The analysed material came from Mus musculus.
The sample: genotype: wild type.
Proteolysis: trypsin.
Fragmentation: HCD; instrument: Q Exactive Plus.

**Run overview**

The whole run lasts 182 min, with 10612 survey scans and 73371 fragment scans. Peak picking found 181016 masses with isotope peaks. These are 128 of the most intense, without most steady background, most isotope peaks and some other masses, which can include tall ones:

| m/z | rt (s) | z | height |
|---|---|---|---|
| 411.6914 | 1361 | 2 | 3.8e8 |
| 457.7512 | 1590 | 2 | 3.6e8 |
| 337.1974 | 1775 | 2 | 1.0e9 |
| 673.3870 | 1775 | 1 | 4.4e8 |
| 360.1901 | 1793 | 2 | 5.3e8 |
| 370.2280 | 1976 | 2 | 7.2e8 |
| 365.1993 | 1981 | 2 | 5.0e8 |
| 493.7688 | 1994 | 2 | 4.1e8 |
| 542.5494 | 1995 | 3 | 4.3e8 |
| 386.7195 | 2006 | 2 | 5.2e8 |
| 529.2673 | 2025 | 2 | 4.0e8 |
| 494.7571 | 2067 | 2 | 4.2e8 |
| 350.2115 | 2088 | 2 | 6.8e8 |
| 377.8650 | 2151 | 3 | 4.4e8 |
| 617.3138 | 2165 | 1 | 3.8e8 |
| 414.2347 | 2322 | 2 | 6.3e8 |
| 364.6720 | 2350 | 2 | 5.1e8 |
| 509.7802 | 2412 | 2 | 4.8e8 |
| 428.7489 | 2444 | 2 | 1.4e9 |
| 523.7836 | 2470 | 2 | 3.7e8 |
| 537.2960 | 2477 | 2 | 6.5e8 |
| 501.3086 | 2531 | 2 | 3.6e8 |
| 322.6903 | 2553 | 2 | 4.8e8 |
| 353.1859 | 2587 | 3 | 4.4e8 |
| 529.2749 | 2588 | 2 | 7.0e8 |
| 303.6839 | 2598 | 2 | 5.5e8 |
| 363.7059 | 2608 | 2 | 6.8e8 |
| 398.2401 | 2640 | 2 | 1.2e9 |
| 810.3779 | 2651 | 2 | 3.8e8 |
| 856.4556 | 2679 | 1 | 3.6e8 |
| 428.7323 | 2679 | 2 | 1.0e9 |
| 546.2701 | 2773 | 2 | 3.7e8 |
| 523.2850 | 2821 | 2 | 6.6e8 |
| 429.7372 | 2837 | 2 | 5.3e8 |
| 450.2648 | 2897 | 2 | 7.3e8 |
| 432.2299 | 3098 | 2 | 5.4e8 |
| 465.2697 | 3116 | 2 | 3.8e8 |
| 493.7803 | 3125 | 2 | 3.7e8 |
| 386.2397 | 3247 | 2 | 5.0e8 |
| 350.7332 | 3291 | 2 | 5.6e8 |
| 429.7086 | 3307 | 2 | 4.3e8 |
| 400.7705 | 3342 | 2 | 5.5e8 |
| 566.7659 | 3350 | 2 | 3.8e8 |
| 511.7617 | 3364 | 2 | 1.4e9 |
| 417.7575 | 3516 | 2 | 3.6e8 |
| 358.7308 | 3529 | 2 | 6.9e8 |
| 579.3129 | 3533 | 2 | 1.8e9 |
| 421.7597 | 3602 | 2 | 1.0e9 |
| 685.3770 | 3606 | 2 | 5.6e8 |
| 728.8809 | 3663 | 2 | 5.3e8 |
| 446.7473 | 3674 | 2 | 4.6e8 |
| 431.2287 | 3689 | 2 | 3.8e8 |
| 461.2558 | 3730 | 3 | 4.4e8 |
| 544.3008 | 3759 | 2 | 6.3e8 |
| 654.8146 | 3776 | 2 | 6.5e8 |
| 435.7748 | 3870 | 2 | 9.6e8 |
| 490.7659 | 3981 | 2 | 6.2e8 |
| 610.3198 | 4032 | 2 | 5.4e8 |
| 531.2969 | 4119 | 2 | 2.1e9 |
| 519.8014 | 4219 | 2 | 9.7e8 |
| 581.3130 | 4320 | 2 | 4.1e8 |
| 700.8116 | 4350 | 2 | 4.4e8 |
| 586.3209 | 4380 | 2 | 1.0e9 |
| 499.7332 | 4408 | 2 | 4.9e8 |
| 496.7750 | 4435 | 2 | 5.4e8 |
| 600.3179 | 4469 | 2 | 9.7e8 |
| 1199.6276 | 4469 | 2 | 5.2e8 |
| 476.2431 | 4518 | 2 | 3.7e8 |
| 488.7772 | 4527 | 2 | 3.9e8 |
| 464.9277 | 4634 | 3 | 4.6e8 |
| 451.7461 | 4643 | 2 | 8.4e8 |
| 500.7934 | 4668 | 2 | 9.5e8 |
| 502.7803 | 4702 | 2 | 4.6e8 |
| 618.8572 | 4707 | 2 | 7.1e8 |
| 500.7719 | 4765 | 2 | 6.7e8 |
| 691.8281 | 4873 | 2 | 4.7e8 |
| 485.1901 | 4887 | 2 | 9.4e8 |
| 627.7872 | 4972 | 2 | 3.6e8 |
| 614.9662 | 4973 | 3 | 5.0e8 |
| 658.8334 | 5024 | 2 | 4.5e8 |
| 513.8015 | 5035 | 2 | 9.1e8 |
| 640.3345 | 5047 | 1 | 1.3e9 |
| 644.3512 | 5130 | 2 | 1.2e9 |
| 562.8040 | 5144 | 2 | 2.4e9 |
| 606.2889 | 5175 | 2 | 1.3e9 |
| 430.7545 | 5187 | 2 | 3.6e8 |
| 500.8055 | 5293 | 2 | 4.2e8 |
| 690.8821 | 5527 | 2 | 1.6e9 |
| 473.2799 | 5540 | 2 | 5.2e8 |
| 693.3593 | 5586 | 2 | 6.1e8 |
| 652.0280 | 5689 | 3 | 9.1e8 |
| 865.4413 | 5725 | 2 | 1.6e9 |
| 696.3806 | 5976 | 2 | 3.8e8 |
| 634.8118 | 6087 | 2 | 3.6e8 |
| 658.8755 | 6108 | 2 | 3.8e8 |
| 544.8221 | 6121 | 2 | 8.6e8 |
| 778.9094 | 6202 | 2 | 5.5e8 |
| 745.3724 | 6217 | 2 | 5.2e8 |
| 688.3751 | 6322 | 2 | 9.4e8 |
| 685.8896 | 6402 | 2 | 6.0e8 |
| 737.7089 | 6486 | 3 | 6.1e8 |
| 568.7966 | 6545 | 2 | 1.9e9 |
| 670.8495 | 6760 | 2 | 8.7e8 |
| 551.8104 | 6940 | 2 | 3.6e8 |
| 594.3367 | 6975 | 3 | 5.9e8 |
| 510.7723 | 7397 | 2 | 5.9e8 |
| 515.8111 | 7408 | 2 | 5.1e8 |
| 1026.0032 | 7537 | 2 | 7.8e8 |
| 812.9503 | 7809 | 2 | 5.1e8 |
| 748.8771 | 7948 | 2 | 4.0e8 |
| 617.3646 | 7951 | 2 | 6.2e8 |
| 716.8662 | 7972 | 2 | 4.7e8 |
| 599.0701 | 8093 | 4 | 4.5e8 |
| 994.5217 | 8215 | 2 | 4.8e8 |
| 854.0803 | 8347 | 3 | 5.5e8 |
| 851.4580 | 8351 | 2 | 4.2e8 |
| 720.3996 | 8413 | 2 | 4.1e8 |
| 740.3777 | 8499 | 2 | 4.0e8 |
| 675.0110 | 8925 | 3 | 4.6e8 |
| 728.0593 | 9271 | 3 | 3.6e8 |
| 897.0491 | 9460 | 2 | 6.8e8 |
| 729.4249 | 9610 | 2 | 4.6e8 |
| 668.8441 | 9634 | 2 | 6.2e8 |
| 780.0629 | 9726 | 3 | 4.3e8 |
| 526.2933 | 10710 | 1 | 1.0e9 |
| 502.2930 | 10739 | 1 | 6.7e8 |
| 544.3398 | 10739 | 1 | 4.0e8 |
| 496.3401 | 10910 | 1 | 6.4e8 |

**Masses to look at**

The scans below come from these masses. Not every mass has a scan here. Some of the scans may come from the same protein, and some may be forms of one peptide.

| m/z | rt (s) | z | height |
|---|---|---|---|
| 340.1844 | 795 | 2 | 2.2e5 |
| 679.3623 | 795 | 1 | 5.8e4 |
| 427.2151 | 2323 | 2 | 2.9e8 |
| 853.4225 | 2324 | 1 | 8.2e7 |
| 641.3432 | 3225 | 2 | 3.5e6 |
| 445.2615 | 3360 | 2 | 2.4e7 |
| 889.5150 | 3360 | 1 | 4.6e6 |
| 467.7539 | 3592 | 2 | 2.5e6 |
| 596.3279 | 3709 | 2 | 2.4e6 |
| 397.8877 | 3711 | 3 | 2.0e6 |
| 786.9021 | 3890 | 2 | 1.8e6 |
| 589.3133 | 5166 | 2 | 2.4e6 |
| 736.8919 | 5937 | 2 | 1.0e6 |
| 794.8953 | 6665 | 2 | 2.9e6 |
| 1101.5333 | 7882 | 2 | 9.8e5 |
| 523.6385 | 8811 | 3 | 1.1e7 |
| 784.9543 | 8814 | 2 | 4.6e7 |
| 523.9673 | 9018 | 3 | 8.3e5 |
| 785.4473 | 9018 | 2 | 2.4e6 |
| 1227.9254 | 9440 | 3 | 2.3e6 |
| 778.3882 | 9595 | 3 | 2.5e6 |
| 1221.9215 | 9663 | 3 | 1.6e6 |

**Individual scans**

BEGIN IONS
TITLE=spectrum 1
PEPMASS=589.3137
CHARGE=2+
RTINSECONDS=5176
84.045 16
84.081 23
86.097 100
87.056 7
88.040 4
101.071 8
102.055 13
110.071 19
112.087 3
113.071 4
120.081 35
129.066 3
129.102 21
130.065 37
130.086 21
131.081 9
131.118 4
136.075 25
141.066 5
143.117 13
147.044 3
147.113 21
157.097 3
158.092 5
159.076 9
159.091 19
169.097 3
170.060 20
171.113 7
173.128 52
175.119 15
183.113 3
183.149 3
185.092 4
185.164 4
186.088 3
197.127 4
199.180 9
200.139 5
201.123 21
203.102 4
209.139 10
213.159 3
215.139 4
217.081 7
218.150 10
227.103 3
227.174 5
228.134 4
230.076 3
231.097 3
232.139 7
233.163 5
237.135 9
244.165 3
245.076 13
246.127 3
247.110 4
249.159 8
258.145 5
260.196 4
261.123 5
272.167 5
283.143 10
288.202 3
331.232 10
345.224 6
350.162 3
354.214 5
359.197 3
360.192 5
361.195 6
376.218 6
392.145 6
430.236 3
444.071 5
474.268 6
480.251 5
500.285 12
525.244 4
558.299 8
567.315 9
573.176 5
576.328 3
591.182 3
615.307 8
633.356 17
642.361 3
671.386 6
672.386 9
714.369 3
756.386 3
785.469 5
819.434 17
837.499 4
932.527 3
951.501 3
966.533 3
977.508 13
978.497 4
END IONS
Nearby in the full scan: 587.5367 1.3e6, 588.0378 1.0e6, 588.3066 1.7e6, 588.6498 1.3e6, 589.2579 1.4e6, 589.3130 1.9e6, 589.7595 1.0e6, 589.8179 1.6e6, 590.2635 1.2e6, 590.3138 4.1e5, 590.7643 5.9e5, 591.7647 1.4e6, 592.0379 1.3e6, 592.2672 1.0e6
Match: SLGTWGSLSAAK
Confidence in the match: 99%
Alternative assignments: none
From: G protein-regulated inducer of neurite outgrowth 1 (Gprin1, Q3UNH4)
Annotated peaks:
imm L/I: 86.097
a2: 173.128
imm K-NH3: 84.081
y1-NH3: 130.086
b2: 201.123
y1: 147.113
y1-H2O: 129.102
imm W: 159.091
y7: 633.356
y8: 819.434
y10: 977.508
y2: 218.150
y4: 376.218
b3: 258.145
y10-H2O 2+: 480.251
y2-H2O: 200.139
b2-H2O: 183.113

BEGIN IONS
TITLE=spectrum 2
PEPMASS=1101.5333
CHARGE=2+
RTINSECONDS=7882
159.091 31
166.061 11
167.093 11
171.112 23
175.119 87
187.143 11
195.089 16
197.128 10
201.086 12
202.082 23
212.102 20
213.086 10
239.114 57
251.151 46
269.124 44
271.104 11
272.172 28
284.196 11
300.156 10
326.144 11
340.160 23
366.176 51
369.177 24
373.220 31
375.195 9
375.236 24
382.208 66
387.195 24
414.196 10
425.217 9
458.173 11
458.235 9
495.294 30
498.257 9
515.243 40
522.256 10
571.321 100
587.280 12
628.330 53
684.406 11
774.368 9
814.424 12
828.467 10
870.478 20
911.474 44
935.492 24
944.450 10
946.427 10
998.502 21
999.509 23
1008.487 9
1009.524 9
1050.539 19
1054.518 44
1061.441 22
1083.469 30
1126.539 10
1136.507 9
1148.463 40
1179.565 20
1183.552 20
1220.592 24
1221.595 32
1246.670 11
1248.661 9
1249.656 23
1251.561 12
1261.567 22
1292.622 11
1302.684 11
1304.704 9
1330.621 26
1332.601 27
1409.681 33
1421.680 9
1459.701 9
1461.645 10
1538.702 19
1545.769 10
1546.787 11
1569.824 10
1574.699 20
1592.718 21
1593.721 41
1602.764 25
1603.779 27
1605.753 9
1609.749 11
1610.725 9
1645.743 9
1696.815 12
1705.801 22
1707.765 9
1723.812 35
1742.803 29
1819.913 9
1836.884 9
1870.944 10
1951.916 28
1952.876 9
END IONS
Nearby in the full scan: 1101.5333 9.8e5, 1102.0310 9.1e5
Match: LHDINAQ(+0.98)MVEDQGFLDSLR
Confidence in the match: 95%
Alternative assignments: none
From: AP-2 complex subunit beta (Ap2b1, Q9DBG3)
Annotated peaks:
y1: 175.119
b3: 366.176
b2: 251.151
y14-NH3 M+1: 1593.721
y15: 1723.812
y12: 1409.681
y17: 1951.916
y8: 935.492
y3: 375.236
y15-H2O: 1705.801
y14-NH3: 1592.718
y10: 1179.565
y13: 1538.702
y9: 1050.539
y14: 1609.749
internal-DINA: 414.196
y16: 1836.884

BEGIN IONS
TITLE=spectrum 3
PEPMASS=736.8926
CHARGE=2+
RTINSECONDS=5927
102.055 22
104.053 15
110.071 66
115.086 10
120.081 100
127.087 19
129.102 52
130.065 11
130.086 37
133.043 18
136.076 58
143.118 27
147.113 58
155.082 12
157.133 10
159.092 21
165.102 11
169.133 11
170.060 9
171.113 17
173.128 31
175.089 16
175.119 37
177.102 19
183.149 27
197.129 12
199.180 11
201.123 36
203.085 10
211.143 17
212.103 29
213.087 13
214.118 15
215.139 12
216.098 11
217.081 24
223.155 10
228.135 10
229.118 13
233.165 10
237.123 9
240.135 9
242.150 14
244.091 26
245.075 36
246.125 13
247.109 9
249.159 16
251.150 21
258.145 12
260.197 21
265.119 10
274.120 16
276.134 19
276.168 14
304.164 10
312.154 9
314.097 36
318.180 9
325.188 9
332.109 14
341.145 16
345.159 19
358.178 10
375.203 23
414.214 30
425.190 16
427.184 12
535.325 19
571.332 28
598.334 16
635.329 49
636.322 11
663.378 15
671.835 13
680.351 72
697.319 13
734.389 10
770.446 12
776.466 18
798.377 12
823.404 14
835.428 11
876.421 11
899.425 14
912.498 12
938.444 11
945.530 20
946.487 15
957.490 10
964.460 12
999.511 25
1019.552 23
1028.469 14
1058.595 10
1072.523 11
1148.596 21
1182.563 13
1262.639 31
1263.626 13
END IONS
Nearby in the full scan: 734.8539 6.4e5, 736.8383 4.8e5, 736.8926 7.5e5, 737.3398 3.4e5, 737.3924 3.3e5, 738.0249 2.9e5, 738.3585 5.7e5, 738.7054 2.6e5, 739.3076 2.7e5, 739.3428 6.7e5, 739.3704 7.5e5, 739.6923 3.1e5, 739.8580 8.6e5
Match: IPNENELQFQIK
Confidence in the match: 99%
Alternative assignments: none
From: AP-2 complex subunit beta (Ap2b1, Q9DBG3)
Annotated peaks:
imm F: 120.081
y11 2+: 680.351
y1: 147.113
y1-H2O: 129.102
y1-NH3: 130.086
y10: 1262.639
a2: 183.149
y8: 1019.552
imm E: 102.055
y9: 1148.596
y2: 260.197
y4: 535.325
y6: 776.466
b2: 211.143
internal-PNE: 341.145
y5: 663.378
b6: 697.319
y11-NH3 2+: 671.835
b3: 325.188

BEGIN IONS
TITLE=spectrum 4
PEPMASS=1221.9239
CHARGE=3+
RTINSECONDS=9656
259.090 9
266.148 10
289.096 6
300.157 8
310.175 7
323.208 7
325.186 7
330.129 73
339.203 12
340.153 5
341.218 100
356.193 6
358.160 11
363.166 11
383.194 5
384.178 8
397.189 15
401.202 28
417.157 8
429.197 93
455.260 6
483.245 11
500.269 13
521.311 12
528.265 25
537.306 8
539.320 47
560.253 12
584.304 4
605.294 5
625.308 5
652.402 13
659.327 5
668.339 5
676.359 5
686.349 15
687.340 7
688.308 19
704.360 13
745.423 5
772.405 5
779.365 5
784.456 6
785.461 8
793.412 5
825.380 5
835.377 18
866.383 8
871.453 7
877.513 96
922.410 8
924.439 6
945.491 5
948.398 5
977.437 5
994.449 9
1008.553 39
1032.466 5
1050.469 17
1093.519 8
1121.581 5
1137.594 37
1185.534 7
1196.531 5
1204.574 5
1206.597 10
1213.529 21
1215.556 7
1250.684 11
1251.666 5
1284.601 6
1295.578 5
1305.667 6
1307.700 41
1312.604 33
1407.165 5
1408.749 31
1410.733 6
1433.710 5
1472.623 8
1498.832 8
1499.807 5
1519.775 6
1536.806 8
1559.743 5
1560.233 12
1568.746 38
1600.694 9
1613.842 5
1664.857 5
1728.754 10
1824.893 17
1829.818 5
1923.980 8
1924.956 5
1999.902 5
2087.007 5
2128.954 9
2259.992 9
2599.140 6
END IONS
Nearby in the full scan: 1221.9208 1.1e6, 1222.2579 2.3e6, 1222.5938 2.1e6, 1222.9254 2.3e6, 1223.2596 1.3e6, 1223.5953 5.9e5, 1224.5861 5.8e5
Match: AEEVVPPAMYQFSQYVC(+57.02)QQTGLEMPQLPTPPK
Confidence in the match: 99%
Alternative assignments: none
From: MICOS complex subunit MIC13 (Micos13, Q8R404)
Annotated peaks:
y3: 341.218
y8: 877.513
b4: 429.197
b3: 330.129
y5: 539.320
y12: 1307.700
y9: 1008.553
y27 2+: 1568.746
y10: 1137.594
y13: 1408.749
a4: 401.202
b5: 528.265
internal-PPAMYQ: 688.308
y16: 1824.893
internal-PPAM: 397.189
y6: 652.402
a5: 500.269
b7-H2O: 704.360
internal-PQL: 339.203
y27-NH3 2+: 1560.233
y5-H2O: 521.311
internal-PPAMY: 560.253
y11: 1250.684
internal-EEV: 358.160
internal-QFS: 363.166
internal-PPA: 266.148
internal-EE: 259.090
y14: 1536.806
internal-C(+57.02)QQ: 417.157
internal-GLE: 300.157
internal-PQLPT: 537.306
y3-H2O: 323.208
internal-C(+57.02)Q: 289.096
y14-NH3: 1519.775
b9: 924.439
b17: 1999.902
b8: 793.412
y15: 1664.857

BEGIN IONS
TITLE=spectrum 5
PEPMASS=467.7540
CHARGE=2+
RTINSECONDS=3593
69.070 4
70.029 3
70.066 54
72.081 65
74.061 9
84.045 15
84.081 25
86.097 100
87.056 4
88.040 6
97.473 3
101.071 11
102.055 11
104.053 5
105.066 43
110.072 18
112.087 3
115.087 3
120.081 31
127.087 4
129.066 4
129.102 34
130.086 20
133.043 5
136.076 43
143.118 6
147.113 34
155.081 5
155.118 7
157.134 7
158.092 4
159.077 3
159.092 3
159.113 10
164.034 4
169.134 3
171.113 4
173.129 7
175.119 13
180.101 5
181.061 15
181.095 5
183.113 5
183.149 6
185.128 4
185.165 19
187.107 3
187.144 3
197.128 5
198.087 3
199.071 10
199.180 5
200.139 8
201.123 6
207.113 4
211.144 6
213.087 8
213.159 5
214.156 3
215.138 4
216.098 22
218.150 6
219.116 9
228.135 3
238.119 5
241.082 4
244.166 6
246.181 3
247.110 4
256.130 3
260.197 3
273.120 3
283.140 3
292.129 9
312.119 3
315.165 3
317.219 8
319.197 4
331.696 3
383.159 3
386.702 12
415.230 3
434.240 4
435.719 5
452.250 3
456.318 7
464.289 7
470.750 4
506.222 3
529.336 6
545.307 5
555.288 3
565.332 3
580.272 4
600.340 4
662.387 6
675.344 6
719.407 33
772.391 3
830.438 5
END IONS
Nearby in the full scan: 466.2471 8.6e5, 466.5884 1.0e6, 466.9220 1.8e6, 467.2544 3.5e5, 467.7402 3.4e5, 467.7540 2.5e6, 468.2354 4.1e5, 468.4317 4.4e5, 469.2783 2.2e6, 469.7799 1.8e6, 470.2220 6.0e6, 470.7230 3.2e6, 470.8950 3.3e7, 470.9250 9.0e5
Match: SQGPTFGIK
Confidence in the match: 99%
Alternative assignments: none
From: C-1-tetrahydrofolate synthase, cytoplasmic (Mthfd1, Q922D8)
Annotated peaks:
imm L/I: 86.097
imm P: 70.066
y1-H2O: 129.102
y1: 147.113
y7: 719.407
imm F: 120.081
imm K-NH3: 84.081
b2: 216.098
y1-NH3: 130.086
imm Q-NH3: 84.045
imm Q: 101.071
b2-NH3: 199.071
imm T: 74.061
y3: 317.219
y4: 464.289
y6: 662.387
y8-NH3: 830.438
internal-GPT-H2O: 238.119
y2: 260.197
y6 2+: 331.696
internal-GPT: 256.130
b3: 273.120
y5: 565.332
y8-H2O 2+: 415.230
b2-H2O: 198.087
internal-QGP: 283.140

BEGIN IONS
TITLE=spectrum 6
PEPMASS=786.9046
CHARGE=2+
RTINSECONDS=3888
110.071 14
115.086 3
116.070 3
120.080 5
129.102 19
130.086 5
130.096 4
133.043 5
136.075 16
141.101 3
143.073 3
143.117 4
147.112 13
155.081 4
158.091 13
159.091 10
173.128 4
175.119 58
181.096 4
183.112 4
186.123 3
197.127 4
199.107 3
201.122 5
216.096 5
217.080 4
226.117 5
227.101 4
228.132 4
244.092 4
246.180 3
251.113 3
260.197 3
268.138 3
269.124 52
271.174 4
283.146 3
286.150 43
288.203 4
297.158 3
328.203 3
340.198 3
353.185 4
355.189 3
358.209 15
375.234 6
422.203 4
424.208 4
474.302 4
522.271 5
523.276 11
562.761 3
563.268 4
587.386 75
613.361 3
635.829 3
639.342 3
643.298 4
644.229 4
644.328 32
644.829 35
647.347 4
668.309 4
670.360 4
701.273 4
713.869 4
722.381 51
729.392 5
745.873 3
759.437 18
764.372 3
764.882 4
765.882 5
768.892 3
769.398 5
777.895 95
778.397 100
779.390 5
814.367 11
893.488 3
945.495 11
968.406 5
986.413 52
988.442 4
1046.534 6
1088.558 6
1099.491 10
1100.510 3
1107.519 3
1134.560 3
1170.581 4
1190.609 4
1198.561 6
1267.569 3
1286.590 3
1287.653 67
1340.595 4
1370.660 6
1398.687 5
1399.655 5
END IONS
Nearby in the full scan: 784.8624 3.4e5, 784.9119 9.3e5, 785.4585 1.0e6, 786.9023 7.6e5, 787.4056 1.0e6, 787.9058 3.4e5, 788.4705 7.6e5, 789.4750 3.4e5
Match: ERPGSTGEGDLVSLR
Confidence in the match: 99%
Alternative assignments: none
From: G protein-regulated inducer of neurite outgrowth 1 (Gprin1, Q3UNH4)
Annotated peaks:
prec-NH3 2+: 778.397
prec-H2O 2+: 777.895
y5: 587.386
y13: 1287.653
y1: 175.119
b2-NH3: 269.124
b10: 986.413
y14 2+: 722.381
b2: 286.150
y13 2+ M+1: 644.829
y13 2+: 644.328
y7: 759.437
y3-NH3: 358.209
y1-NH3: 158.091
b8: 814.367
y9: 945.495
b11: 1099.491
y3: 375.234
b12: 1198.561
y10: 1046.534
b14: 1398.687
internal-SL: 201.122
b10-H2O: 968.406
internal-GEG: 244.092
internal-SL-CO: 173.128
y14-NH3 2+: 713.869
y12: 1190.609
y2-NH3: 271.174
y4: 474.302
y2: 288.203
b13 2+: 643.298
internal-PG: 155.081
internal-SL-H2O: 183.112
b2-H2O: 268.138

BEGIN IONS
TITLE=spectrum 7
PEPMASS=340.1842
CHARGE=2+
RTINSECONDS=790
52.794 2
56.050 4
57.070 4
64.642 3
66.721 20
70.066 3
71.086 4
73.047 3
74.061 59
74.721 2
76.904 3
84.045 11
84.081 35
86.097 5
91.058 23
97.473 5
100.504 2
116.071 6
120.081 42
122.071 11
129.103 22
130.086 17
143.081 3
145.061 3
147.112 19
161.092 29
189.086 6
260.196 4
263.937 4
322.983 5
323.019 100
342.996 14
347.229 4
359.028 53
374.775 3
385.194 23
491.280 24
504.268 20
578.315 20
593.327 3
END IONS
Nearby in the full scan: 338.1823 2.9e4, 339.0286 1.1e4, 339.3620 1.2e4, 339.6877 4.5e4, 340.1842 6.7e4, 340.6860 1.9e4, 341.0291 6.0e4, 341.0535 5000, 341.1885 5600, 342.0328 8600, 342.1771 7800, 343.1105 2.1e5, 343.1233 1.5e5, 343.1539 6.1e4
Match: TSGSSIK
Confidence in the match: 98%
Alternative assignments: none
From: ATP synthase F(1) complex subunit epsilon, mitochondrial (Atp5f1e, P56382)
Annotated peaks:
a1: 74.061
imm K-NH3: 84.081
a2: 161.092
y5: 491.280
y1-H2O: 129.103
y6: 578.315
y1: 147.112
y1-NH3: 130.086
b2: 189.086
imm L/I: 86.097
y2: 260.196
y3: 347.229

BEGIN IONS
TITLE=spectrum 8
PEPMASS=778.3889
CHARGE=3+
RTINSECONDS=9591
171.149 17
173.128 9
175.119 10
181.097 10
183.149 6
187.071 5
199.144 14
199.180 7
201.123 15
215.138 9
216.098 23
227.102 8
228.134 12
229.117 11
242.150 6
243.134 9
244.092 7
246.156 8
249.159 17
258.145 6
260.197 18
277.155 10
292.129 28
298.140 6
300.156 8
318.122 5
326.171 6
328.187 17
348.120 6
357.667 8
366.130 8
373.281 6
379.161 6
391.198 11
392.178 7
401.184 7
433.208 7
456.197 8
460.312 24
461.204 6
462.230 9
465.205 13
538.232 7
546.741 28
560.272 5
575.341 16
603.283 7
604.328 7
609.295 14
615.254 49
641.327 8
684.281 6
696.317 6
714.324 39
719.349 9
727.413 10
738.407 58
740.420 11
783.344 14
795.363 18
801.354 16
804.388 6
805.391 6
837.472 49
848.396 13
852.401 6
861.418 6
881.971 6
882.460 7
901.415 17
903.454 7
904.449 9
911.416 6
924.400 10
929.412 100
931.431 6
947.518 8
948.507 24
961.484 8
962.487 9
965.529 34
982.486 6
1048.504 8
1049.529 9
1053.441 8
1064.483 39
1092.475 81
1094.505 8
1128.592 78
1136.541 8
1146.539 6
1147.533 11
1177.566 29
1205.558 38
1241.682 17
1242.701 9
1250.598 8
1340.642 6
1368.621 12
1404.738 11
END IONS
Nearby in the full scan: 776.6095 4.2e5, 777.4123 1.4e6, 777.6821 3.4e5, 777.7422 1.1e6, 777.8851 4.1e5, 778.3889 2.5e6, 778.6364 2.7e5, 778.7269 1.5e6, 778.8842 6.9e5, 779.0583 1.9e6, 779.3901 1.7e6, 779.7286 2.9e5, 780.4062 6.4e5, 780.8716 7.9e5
Match: no peptide assigned

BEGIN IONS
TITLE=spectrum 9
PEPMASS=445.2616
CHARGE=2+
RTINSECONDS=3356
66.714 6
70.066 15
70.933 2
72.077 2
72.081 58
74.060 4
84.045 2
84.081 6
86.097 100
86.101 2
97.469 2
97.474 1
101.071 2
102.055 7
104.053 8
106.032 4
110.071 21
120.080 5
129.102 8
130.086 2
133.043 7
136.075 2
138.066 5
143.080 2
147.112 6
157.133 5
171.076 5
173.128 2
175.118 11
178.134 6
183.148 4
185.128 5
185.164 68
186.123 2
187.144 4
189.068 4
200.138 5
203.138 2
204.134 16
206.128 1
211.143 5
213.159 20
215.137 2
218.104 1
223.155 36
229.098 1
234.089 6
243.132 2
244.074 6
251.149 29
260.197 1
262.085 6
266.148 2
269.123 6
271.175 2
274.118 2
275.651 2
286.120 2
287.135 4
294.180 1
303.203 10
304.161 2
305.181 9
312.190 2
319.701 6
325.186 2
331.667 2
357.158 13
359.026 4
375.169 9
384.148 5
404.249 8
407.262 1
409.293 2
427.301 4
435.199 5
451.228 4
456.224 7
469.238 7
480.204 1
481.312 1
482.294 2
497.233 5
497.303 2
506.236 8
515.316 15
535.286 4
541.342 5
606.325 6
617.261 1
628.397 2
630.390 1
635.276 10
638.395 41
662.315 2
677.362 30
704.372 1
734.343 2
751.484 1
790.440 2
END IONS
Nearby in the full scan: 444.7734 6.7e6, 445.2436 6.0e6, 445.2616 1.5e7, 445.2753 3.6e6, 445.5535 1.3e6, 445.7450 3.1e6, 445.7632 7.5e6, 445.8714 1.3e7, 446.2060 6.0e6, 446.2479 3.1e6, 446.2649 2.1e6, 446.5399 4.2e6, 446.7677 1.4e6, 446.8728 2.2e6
Match: VIAAMTVGK
Confidence in the match: 99%
Alternative assignments: none
From: AP-2 complex subunit beta (Ap2b1, Q9DBG3)
Annotated peaks:
imm L/I: 86.097
a2: 185.164
imm V: 72.081
y7: 677.362
b2: 213.159
y2: 204.134
y3: 303.203
internal-AAMT: 375.169
y4: 404.249
y1-H2O: 129.102
imm M: 104.053
y6: 606.325
y1: 147.112
imm K-NH3: 84.081
internal-IA: 185.128
internal-IA-CO: 157.133
y5: 535.286
imm T: 74.060
y2-H2O: 186.123
y1-NH3: 130.086
internal-AA: 143.080
y8: 790.440

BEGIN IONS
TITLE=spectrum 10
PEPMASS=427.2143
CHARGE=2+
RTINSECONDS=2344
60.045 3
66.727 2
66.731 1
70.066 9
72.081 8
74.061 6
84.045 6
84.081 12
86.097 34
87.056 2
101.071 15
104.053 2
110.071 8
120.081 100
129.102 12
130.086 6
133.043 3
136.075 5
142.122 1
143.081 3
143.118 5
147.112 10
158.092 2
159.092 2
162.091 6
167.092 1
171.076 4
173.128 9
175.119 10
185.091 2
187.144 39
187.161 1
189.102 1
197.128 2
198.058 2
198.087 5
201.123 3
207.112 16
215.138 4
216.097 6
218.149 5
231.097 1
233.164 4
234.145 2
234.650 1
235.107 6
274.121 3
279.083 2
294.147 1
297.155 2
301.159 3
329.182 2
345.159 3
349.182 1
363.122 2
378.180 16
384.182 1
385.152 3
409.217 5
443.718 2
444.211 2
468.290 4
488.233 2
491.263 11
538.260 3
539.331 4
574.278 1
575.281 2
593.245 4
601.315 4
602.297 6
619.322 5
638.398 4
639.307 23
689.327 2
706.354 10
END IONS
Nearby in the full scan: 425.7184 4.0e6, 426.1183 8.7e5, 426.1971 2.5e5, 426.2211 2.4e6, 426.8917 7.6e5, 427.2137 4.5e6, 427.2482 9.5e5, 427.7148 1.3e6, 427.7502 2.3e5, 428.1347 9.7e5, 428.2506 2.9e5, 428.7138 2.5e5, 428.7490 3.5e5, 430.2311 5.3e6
Match: FSQIC(+57.02)AK
Confidence in the match: 99%
Alternative assignments: none
From: ATP synthase F(1) complex subunit epsilon, mitochondrial (Atp5f1e, P56382)
Annotated peaks:
imm F: 120.081
imm L/I: 86.097
a2: 207.112
y3: 378.180
imm Q: 101.071
imm K-NH3: 84.081
y1-H2O: 129.102
y4: 491.263
y6: 706.354
y1: 147.112
internal-SQ: 216.097
y5-NH3: 602.297
imm Q-NH3: 84.045
y1-NH3: 130.086
b2: 235.107
internal-SQ-H2O: 198.087
y2: 218.149
y5: 619.322
imm S: 60.045
imm C(cam): 133.043
y2-NH3: 201.123
internal-IC(+57.02): 274.121
internal-IC(+57.02)A: 345.159
y6-NH3: 689.327
internal-SQI: 329.182

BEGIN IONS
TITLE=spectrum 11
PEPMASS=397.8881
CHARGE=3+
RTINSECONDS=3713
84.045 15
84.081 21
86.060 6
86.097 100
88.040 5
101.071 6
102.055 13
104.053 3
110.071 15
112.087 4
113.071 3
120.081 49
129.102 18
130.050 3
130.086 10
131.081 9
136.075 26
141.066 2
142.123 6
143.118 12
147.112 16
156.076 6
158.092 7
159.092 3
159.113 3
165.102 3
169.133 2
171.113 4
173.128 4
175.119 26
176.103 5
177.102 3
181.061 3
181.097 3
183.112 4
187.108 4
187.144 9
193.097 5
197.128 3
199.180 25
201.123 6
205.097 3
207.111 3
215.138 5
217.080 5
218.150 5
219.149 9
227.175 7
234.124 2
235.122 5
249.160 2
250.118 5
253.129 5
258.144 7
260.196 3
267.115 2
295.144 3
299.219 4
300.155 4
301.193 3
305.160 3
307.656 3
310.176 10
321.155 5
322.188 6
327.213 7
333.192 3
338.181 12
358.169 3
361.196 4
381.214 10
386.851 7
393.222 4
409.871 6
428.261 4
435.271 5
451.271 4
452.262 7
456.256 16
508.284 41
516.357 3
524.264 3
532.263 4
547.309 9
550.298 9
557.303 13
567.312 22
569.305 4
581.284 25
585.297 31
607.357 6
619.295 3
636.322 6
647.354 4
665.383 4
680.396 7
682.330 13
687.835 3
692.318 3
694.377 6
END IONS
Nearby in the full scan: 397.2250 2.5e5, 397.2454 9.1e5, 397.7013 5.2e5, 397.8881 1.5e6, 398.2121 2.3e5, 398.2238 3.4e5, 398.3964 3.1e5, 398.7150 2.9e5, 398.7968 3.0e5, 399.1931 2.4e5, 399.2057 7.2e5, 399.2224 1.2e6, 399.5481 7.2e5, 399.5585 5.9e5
Match: RGIEEVGIYR
Confidence in the match: 99%
Alternative assignments: none
From: Active breakpoint cluster region-related protein (Abr, Q5SSL4)
Annotated peaks:
imm L/I: 86.097
y4: 508.284
b5: 585.297
y1: 175.119
imm Y: 136.075
b4: 456.256
imm E-H2O: 84.045
a5: 557.303
imm E: 102.055
y2: 338.181
b3: 327.213
y1-NH3: 158.092
y5: 607.357
y2-NH3: 321.155
internal-GIE: 300.155
imm R-NH3: 112.087
a3: 299.219
a4: 428.261

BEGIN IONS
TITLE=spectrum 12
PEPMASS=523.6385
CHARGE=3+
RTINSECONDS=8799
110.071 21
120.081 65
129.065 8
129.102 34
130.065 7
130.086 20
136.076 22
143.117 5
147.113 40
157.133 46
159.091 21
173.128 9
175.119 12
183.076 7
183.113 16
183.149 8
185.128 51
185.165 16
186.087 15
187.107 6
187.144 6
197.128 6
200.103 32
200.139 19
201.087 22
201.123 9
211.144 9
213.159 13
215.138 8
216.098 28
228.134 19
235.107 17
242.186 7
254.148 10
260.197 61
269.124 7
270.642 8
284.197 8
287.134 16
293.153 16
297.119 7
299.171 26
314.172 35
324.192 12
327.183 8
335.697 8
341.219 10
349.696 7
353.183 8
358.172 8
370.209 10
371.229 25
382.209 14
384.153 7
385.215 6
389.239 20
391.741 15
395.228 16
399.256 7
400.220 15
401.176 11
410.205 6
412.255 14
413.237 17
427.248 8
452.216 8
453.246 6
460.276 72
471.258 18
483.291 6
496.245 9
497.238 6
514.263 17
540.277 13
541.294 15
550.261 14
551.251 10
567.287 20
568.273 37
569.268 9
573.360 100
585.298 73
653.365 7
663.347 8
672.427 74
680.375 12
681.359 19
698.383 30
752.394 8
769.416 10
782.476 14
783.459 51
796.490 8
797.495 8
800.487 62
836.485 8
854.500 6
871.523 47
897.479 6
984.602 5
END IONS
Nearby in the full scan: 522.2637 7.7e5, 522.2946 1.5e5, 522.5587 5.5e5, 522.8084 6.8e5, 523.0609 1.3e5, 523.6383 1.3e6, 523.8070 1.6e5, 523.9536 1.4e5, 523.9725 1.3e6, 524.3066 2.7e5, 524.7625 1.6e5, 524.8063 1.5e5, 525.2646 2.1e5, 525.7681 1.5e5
Match: LASQANIAQVLAELK
Confidence in the match: 99%
Alternative assignments: none
From: AP-2 complex subunit beta (Ap2b1, Q9DBG3) (or a close relative)
Annotated peaks:
y5: 573.360
y6: 672.427
b6: 585.298
y4: 460.276
y7: 800.487
y2: 260.197
b2: 185.128
y7-NH3: 783.459
y8: 871.523
a2: 157.133
y1: 147.113
b6-NH3: 568.273
internal-LAE: 314.172
y1-H2O: 129.102
internal-QA: 200.103
b7: 698.383
internal-SQ: 216.098
internal-ANI: 299.171
y3-H2O: 371.229
internal-AE: 201.087
b6-H2O: 567.287
y3: 389.239
y1-NH3: 130.086
internal-NI: 228.134
internal-NI-CO: 200.139
b7-NH3: 681.359
b5: 471.258
internal-VLAE: 413.237
internal-VL-CO: 185.165
internal-ASQ: 287.134
y7-H2O 2+: 391.741
b4: 400.220
internal-AN: 186.087
y7-H2O: 782.476
b4-H2O: 382.209
internal-IAQV: 412.255
internal-VL: 213.159
b7-H2O: 680.375
internal-SQAN: 401.176
internal-QVL: 341.219
internal-ANIA: 370.209
b8: 769.416
b3-H2O: 254.148
b8-NH3: 752.394
internal-VLA: 284.197
internal-ASQA: 358.172
internal-AE-H2O: 183.076
internal-ASQ-H2O: 269.124
y2-H2O: 242.186
b9: 897.479
y8-NH3: 854.500
b5-H2O: 453.246
y9: 984.602

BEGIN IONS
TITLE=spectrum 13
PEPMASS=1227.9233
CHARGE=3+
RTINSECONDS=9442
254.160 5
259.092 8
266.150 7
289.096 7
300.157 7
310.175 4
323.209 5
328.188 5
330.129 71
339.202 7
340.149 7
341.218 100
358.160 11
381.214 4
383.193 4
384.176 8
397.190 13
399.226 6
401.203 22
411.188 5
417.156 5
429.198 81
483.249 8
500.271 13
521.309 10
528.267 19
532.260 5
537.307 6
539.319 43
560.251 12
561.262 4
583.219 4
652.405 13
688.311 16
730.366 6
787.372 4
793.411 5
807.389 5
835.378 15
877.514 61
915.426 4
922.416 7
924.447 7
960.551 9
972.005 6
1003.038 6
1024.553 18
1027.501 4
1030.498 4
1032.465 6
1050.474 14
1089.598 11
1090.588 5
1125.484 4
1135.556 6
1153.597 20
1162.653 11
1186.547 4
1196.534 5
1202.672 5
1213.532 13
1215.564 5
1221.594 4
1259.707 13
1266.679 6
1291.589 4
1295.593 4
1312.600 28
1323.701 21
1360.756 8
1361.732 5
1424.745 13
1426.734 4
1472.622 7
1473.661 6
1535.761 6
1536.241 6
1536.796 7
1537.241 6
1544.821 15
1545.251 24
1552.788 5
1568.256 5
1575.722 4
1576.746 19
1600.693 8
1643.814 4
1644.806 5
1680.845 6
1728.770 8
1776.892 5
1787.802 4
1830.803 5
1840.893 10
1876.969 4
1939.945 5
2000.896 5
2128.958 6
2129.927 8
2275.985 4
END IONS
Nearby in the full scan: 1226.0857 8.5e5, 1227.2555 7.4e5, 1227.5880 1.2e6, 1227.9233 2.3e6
Match: AEEVVPPAMYQFSQYVC(+57.02)QQTGLEM(+15.99)PQLPTPPK at M+2
Confidence in the match: 99%
Alternative assignments: none
From: MICOS complex subunit MIC13 (Micos13, Q8R404)
Annotated peaks:
y3: 341.218
b4: 429.198
b3: 330.129
y8: 877.514
y5: 539.319
a4: 401.203
y12: 1323.701
y10: 1153.597
b5: 528.267
y27 2+: 1576.746
y9: 1024.553
internal-PPAMYQ: 688.311
y13: 1424.745
a5: 500.271
internal-PPAM: 397.190
y12-CH4SO: 1259.707
y6: 652.405
internal-PPAMY: 560.251
internal-EEV: 358.160
y10-CH4SO: 1089.598
y5-H2O: 521.309
y16: 1840.893
y9-CH4SO: 960.551
y13-CH4SO: 1360.756
internal-EE: 259.092
internal-GLE: 300.157
internal-PPA: 266.150
internal-PQL: 339.202
internal-EEV-H2O: 340.149
internal-C(+57.02)Q: 289.096
b9: 924.447
y14-NH3: 1535.761
internal-PQLPT: 537.307
y11: 1266.679
y15: 1680.845
b4-H2O: 411.188
y14: 1552.788
y16-CH4SO: 1776.892
y27-NH3 2+: 1568.256
internal-C(+57.02)QQ: 417.156
b11: 1215.564
y3-H2O: 323.209
internal-EVV: 328.188
b8: 793.411
y17: 1939.945
y11-CH4SO: 1202.672
prec-NH3 3+: 1221.594
internal-EVV-H2O: 310.175

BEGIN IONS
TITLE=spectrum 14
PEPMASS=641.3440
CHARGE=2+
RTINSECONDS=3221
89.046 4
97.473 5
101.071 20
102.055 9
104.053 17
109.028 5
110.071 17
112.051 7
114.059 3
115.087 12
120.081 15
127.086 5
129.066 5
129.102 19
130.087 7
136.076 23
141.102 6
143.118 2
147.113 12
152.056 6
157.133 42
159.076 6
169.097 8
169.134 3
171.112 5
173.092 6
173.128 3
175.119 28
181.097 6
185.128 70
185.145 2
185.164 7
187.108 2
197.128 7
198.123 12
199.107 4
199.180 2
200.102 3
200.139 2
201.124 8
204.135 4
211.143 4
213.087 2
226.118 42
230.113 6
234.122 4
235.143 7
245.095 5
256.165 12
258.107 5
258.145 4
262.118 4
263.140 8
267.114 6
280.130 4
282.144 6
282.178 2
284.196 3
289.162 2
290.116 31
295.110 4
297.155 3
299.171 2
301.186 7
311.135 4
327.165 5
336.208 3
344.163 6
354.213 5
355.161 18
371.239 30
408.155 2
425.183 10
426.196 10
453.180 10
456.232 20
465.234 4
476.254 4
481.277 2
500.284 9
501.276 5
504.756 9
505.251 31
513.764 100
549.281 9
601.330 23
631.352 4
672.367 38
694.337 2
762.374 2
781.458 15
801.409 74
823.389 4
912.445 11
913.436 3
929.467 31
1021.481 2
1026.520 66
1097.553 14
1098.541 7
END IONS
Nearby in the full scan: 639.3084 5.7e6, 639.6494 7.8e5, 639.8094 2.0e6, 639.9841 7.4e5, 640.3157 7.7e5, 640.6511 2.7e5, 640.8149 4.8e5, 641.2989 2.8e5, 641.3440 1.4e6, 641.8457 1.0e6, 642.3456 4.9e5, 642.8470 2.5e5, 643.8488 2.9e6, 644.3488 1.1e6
Match: ALAPQEATEPVR
Confidence in the match: 99%
Alternative assignments: none
From: G protein-regulated inducer of neurite outgrowth 1 (Gprin1, Q3UNH4)
Annotated peaks:
y9 2+: 513.764
y7: 801.409
b2: 185.128
y9: 1026.520
internal-PQ: 226.118
a2: 157.133
y6: 672.367
y9-NH3 2+: 505.251
y8: 929.467
y3: 371.239
y1: 175.119
y5: 601.330
y8-H2O 2+: 456.232
imm Q: 101.071
internal-PQE: 355.161
y10: 1097.553
internal-PQ-CO: 198.123
b3: 256.165
y8-NH3: 912.445
internal-APQE: 426.196
y10 2+: 549.281
y4: 500.284
y9-H2O 2+: 504.756
imm E: 102.055
internal-AP: 169.097
internal-PV: 197.128
internal-AP-CO: 141.102
internal-AT: 173.092
internal-QE-CO: 230.113
y3-NH3: 354.213
internal-QE: 258.107
y8 2+: 465.234
internal-PV-CO: 169.134
internal-APQ: 297.155
b5: 481.277
internal-LAP: 282.178

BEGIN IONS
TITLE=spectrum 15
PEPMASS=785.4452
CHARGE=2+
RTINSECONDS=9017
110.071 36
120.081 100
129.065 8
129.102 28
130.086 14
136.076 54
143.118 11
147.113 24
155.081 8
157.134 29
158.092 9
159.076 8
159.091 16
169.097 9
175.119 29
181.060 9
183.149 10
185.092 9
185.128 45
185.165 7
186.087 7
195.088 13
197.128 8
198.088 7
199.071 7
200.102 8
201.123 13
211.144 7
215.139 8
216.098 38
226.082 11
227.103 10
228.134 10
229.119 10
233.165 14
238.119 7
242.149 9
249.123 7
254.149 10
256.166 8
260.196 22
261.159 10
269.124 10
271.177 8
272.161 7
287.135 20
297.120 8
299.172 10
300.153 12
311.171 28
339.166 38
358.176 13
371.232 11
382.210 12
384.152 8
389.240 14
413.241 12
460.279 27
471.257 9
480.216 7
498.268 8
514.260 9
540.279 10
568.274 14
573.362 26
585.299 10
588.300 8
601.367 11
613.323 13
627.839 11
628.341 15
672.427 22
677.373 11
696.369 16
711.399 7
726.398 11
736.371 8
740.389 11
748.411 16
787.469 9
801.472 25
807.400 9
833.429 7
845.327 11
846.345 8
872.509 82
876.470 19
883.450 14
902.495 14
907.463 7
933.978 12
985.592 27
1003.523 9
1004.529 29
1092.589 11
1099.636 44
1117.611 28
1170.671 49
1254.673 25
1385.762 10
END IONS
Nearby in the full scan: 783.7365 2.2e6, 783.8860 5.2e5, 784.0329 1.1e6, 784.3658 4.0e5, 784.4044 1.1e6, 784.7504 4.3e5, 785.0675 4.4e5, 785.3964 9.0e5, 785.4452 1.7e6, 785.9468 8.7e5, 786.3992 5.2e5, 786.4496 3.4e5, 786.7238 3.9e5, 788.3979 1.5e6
Compared with scan 12, the neutral mass is about 0.98 Da heavier. Recurring here: that scan's b5, b6, y1, y2, y3, y4, y5 and y6. Shifted by that mass: scan 12's y7 to 801.472, y8 to 872.509, y9 to 985.592.
Match: LASQANIAQ(+0.98)VLAELK
Confidence in the match: 99%
Alternative assignments: none
From: AP-2 complex subunit beta (Ap2b1, Q9DBG3) (or a close relative)
Annotated peaks:
y8: 872.509
y11: 1170.671
b2: 185.128
y10: 1099.636
a2: 157.134
y1-H2O: 129.102
y4: 460.279
y9: 985.592
y5: 573.362
y7: 801.472
y1: 147.113
y6: 672.427
y2: 260.196
internal-ASQ: 287.135
y1-NH3: 130.086
b6-NH3: 568.274
y3: 389.240
b4-H2O: 382.210
internal-AQ(+0.98)V: 300.153
internal-IAQ(+0.98)V: 413.241
y3-H2O: 371.232
internal-ANI: 299.172
internal-ASQ-H2O: 269.124
b3-H2O: 254.149
y13: 1385.762
b6: 585.299
b5: 471.257
b3: 272.161

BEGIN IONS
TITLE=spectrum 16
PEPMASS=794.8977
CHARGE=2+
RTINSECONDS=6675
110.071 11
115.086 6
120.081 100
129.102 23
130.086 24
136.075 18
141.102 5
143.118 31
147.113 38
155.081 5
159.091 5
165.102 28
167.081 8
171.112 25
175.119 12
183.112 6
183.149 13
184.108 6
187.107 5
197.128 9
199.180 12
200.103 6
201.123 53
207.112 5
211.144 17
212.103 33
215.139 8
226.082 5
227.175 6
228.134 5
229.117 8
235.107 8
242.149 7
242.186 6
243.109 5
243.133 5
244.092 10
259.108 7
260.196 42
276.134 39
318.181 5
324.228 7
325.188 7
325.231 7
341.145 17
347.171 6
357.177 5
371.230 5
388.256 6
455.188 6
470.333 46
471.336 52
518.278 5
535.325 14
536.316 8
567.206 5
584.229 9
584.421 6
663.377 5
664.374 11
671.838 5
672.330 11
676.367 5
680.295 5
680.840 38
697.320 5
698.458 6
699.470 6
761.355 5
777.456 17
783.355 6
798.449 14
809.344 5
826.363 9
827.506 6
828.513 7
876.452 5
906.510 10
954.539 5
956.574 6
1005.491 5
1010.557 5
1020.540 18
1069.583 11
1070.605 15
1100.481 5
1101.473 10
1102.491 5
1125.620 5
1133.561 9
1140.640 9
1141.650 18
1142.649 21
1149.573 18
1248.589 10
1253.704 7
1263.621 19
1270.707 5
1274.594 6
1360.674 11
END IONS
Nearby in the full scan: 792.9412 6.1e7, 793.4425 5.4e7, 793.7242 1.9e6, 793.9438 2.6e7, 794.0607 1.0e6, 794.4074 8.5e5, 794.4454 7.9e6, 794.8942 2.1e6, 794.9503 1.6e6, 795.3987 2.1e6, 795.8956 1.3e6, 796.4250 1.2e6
Relative to scan 3, this peptide measures about 116.01 Da heavier. The peaks in common include that scan's y1, y2 and y4.
Match: DIPNENELQ(+0.98)FQIK
Confidence in the match: 90%
Alternative assignments: DIPNEN(+0.98)ELQFQIK 5%
Positional isomers that this scan does not fully resolve.
From: AP-2 complex subunit beta (Ap2b1, Q9DBG3)
Annotated peaks for the leading candidate:
imm F: 120.081
a2: 201.123
y2: 260.196
y11 2+: 680.840
y1: 147.113
y1-NH3: 130.086
y1-H2O: 129.102
y10: 1263.621
y9: 1149.573
y8: 1020.540
internal-PNE: 341.145
y6: 777.456
y4: 535.325
y11: 1360.674
y11-NH3 2+: 672.330
y5: 664.374
internal-PNENE: 584.229
b2: 229.117
internal-IPN: 325.188
y3: 388.256
y2-H2O: 242.186
internal-PNEN: 455.188
internal-PNENEL: 697.320
y11-H2O 2+: 671.838
internal-NEL: 357.177
y3-NH3: 371.230

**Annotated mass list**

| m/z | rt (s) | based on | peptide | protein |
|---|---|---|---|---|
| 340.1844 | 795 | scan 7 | TSGSSIK | Atp5f1e |
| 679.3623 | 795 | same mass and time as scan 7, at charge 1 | TSGSSIK | Atp5f1e |
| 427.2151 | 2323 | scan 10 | FSQIC(+57.02)AK | Atp5f1e |
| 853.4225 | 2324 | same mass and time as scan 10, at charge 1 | FSQIC(+57.02)AK | Atp5f1e |
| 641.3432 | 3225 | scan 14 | ALAPQEATEPVR | Gprin1 |
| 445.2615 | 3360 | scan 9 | VIAAMTVGK | Ap2b1 |
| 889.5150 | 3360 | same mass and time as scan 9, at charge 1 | VIAAMTVGK | Ap2b1 |
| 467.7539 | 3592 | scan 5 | SQGPTFGIK | Mthfd1 |
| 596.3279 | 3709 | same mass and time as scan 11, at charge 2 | RGIEEVGIYR | Abr |
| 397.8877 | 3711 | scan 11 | RGIEEVGIYR | Abr |
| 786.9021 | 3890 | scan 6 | ERPGSTGEGDLVSLR | Gprin1 |
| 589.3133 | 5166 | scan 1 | SLGTWGSLSAAK | Gprin1 |
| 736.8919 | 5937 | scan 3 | IPNENELQFQIK | Ap2b1 |
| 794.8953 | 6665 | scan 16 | DIPNENELQ(+0.98)FQIK (site uncertain) | Ap2b1 |
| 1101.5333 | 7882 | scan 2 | LHDINAQ(+0.98)MVEDQGFLDSLR | Ap2b1 |
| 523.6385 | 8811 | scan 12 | LASQANIAQVLAELK | Ap2b1 (or a close relative) |
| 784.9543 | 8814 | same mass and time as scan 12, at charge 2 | LASQANIAQVLAELK | Ap2b1 (or a close relative) |
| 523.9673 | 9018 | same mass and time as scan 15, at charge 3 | LASQANIAQ(+0.98)VLAELK | Ap2b1 (or a close relative) |
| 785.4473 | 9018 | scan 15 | LASQANIAQ(+0.98)VLAELK | Ap2b1 (or a close relative) |
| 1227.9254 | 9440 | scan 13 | AEEVVPPAMYQFSQYVC(+57.02)QQTGLEM(+15.99)PQLPTPPK at M+2 | Micos13 |
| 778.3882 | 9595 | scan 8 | no label | - |
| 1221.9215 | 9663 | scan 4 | AEEVVPPAMYQFSQYVC(+57.02)QQTGLEMPQLPTPPK | Micos13 |

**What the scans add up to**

- Scans 1, 6 and 14: 3 peptides of G protein-regulated inducer of neurite outgrowth 1 (Gprin1, Q3UNH4). These scans cover residues 215-229, 440-451 and 822-833 of its 932 residues.
- Scans 2, 3, 9, 12, 15 and 16: 5 peptides of AP-2 complex subunit beta (Ap2b1, Q9DBG3). These scans cover residues 37-45, 148-166, 345-359 and 843-855 of its 937 residues. 1 of the peptides could also come from a close relative.
- Scans 7 and 10: 2 peptides of ATP synthase F(1) complex subunit epsilon, mitochondrial (Atp5f1e, P56382). These scans cover residues 15-21 and 38-44 of its 52 residues.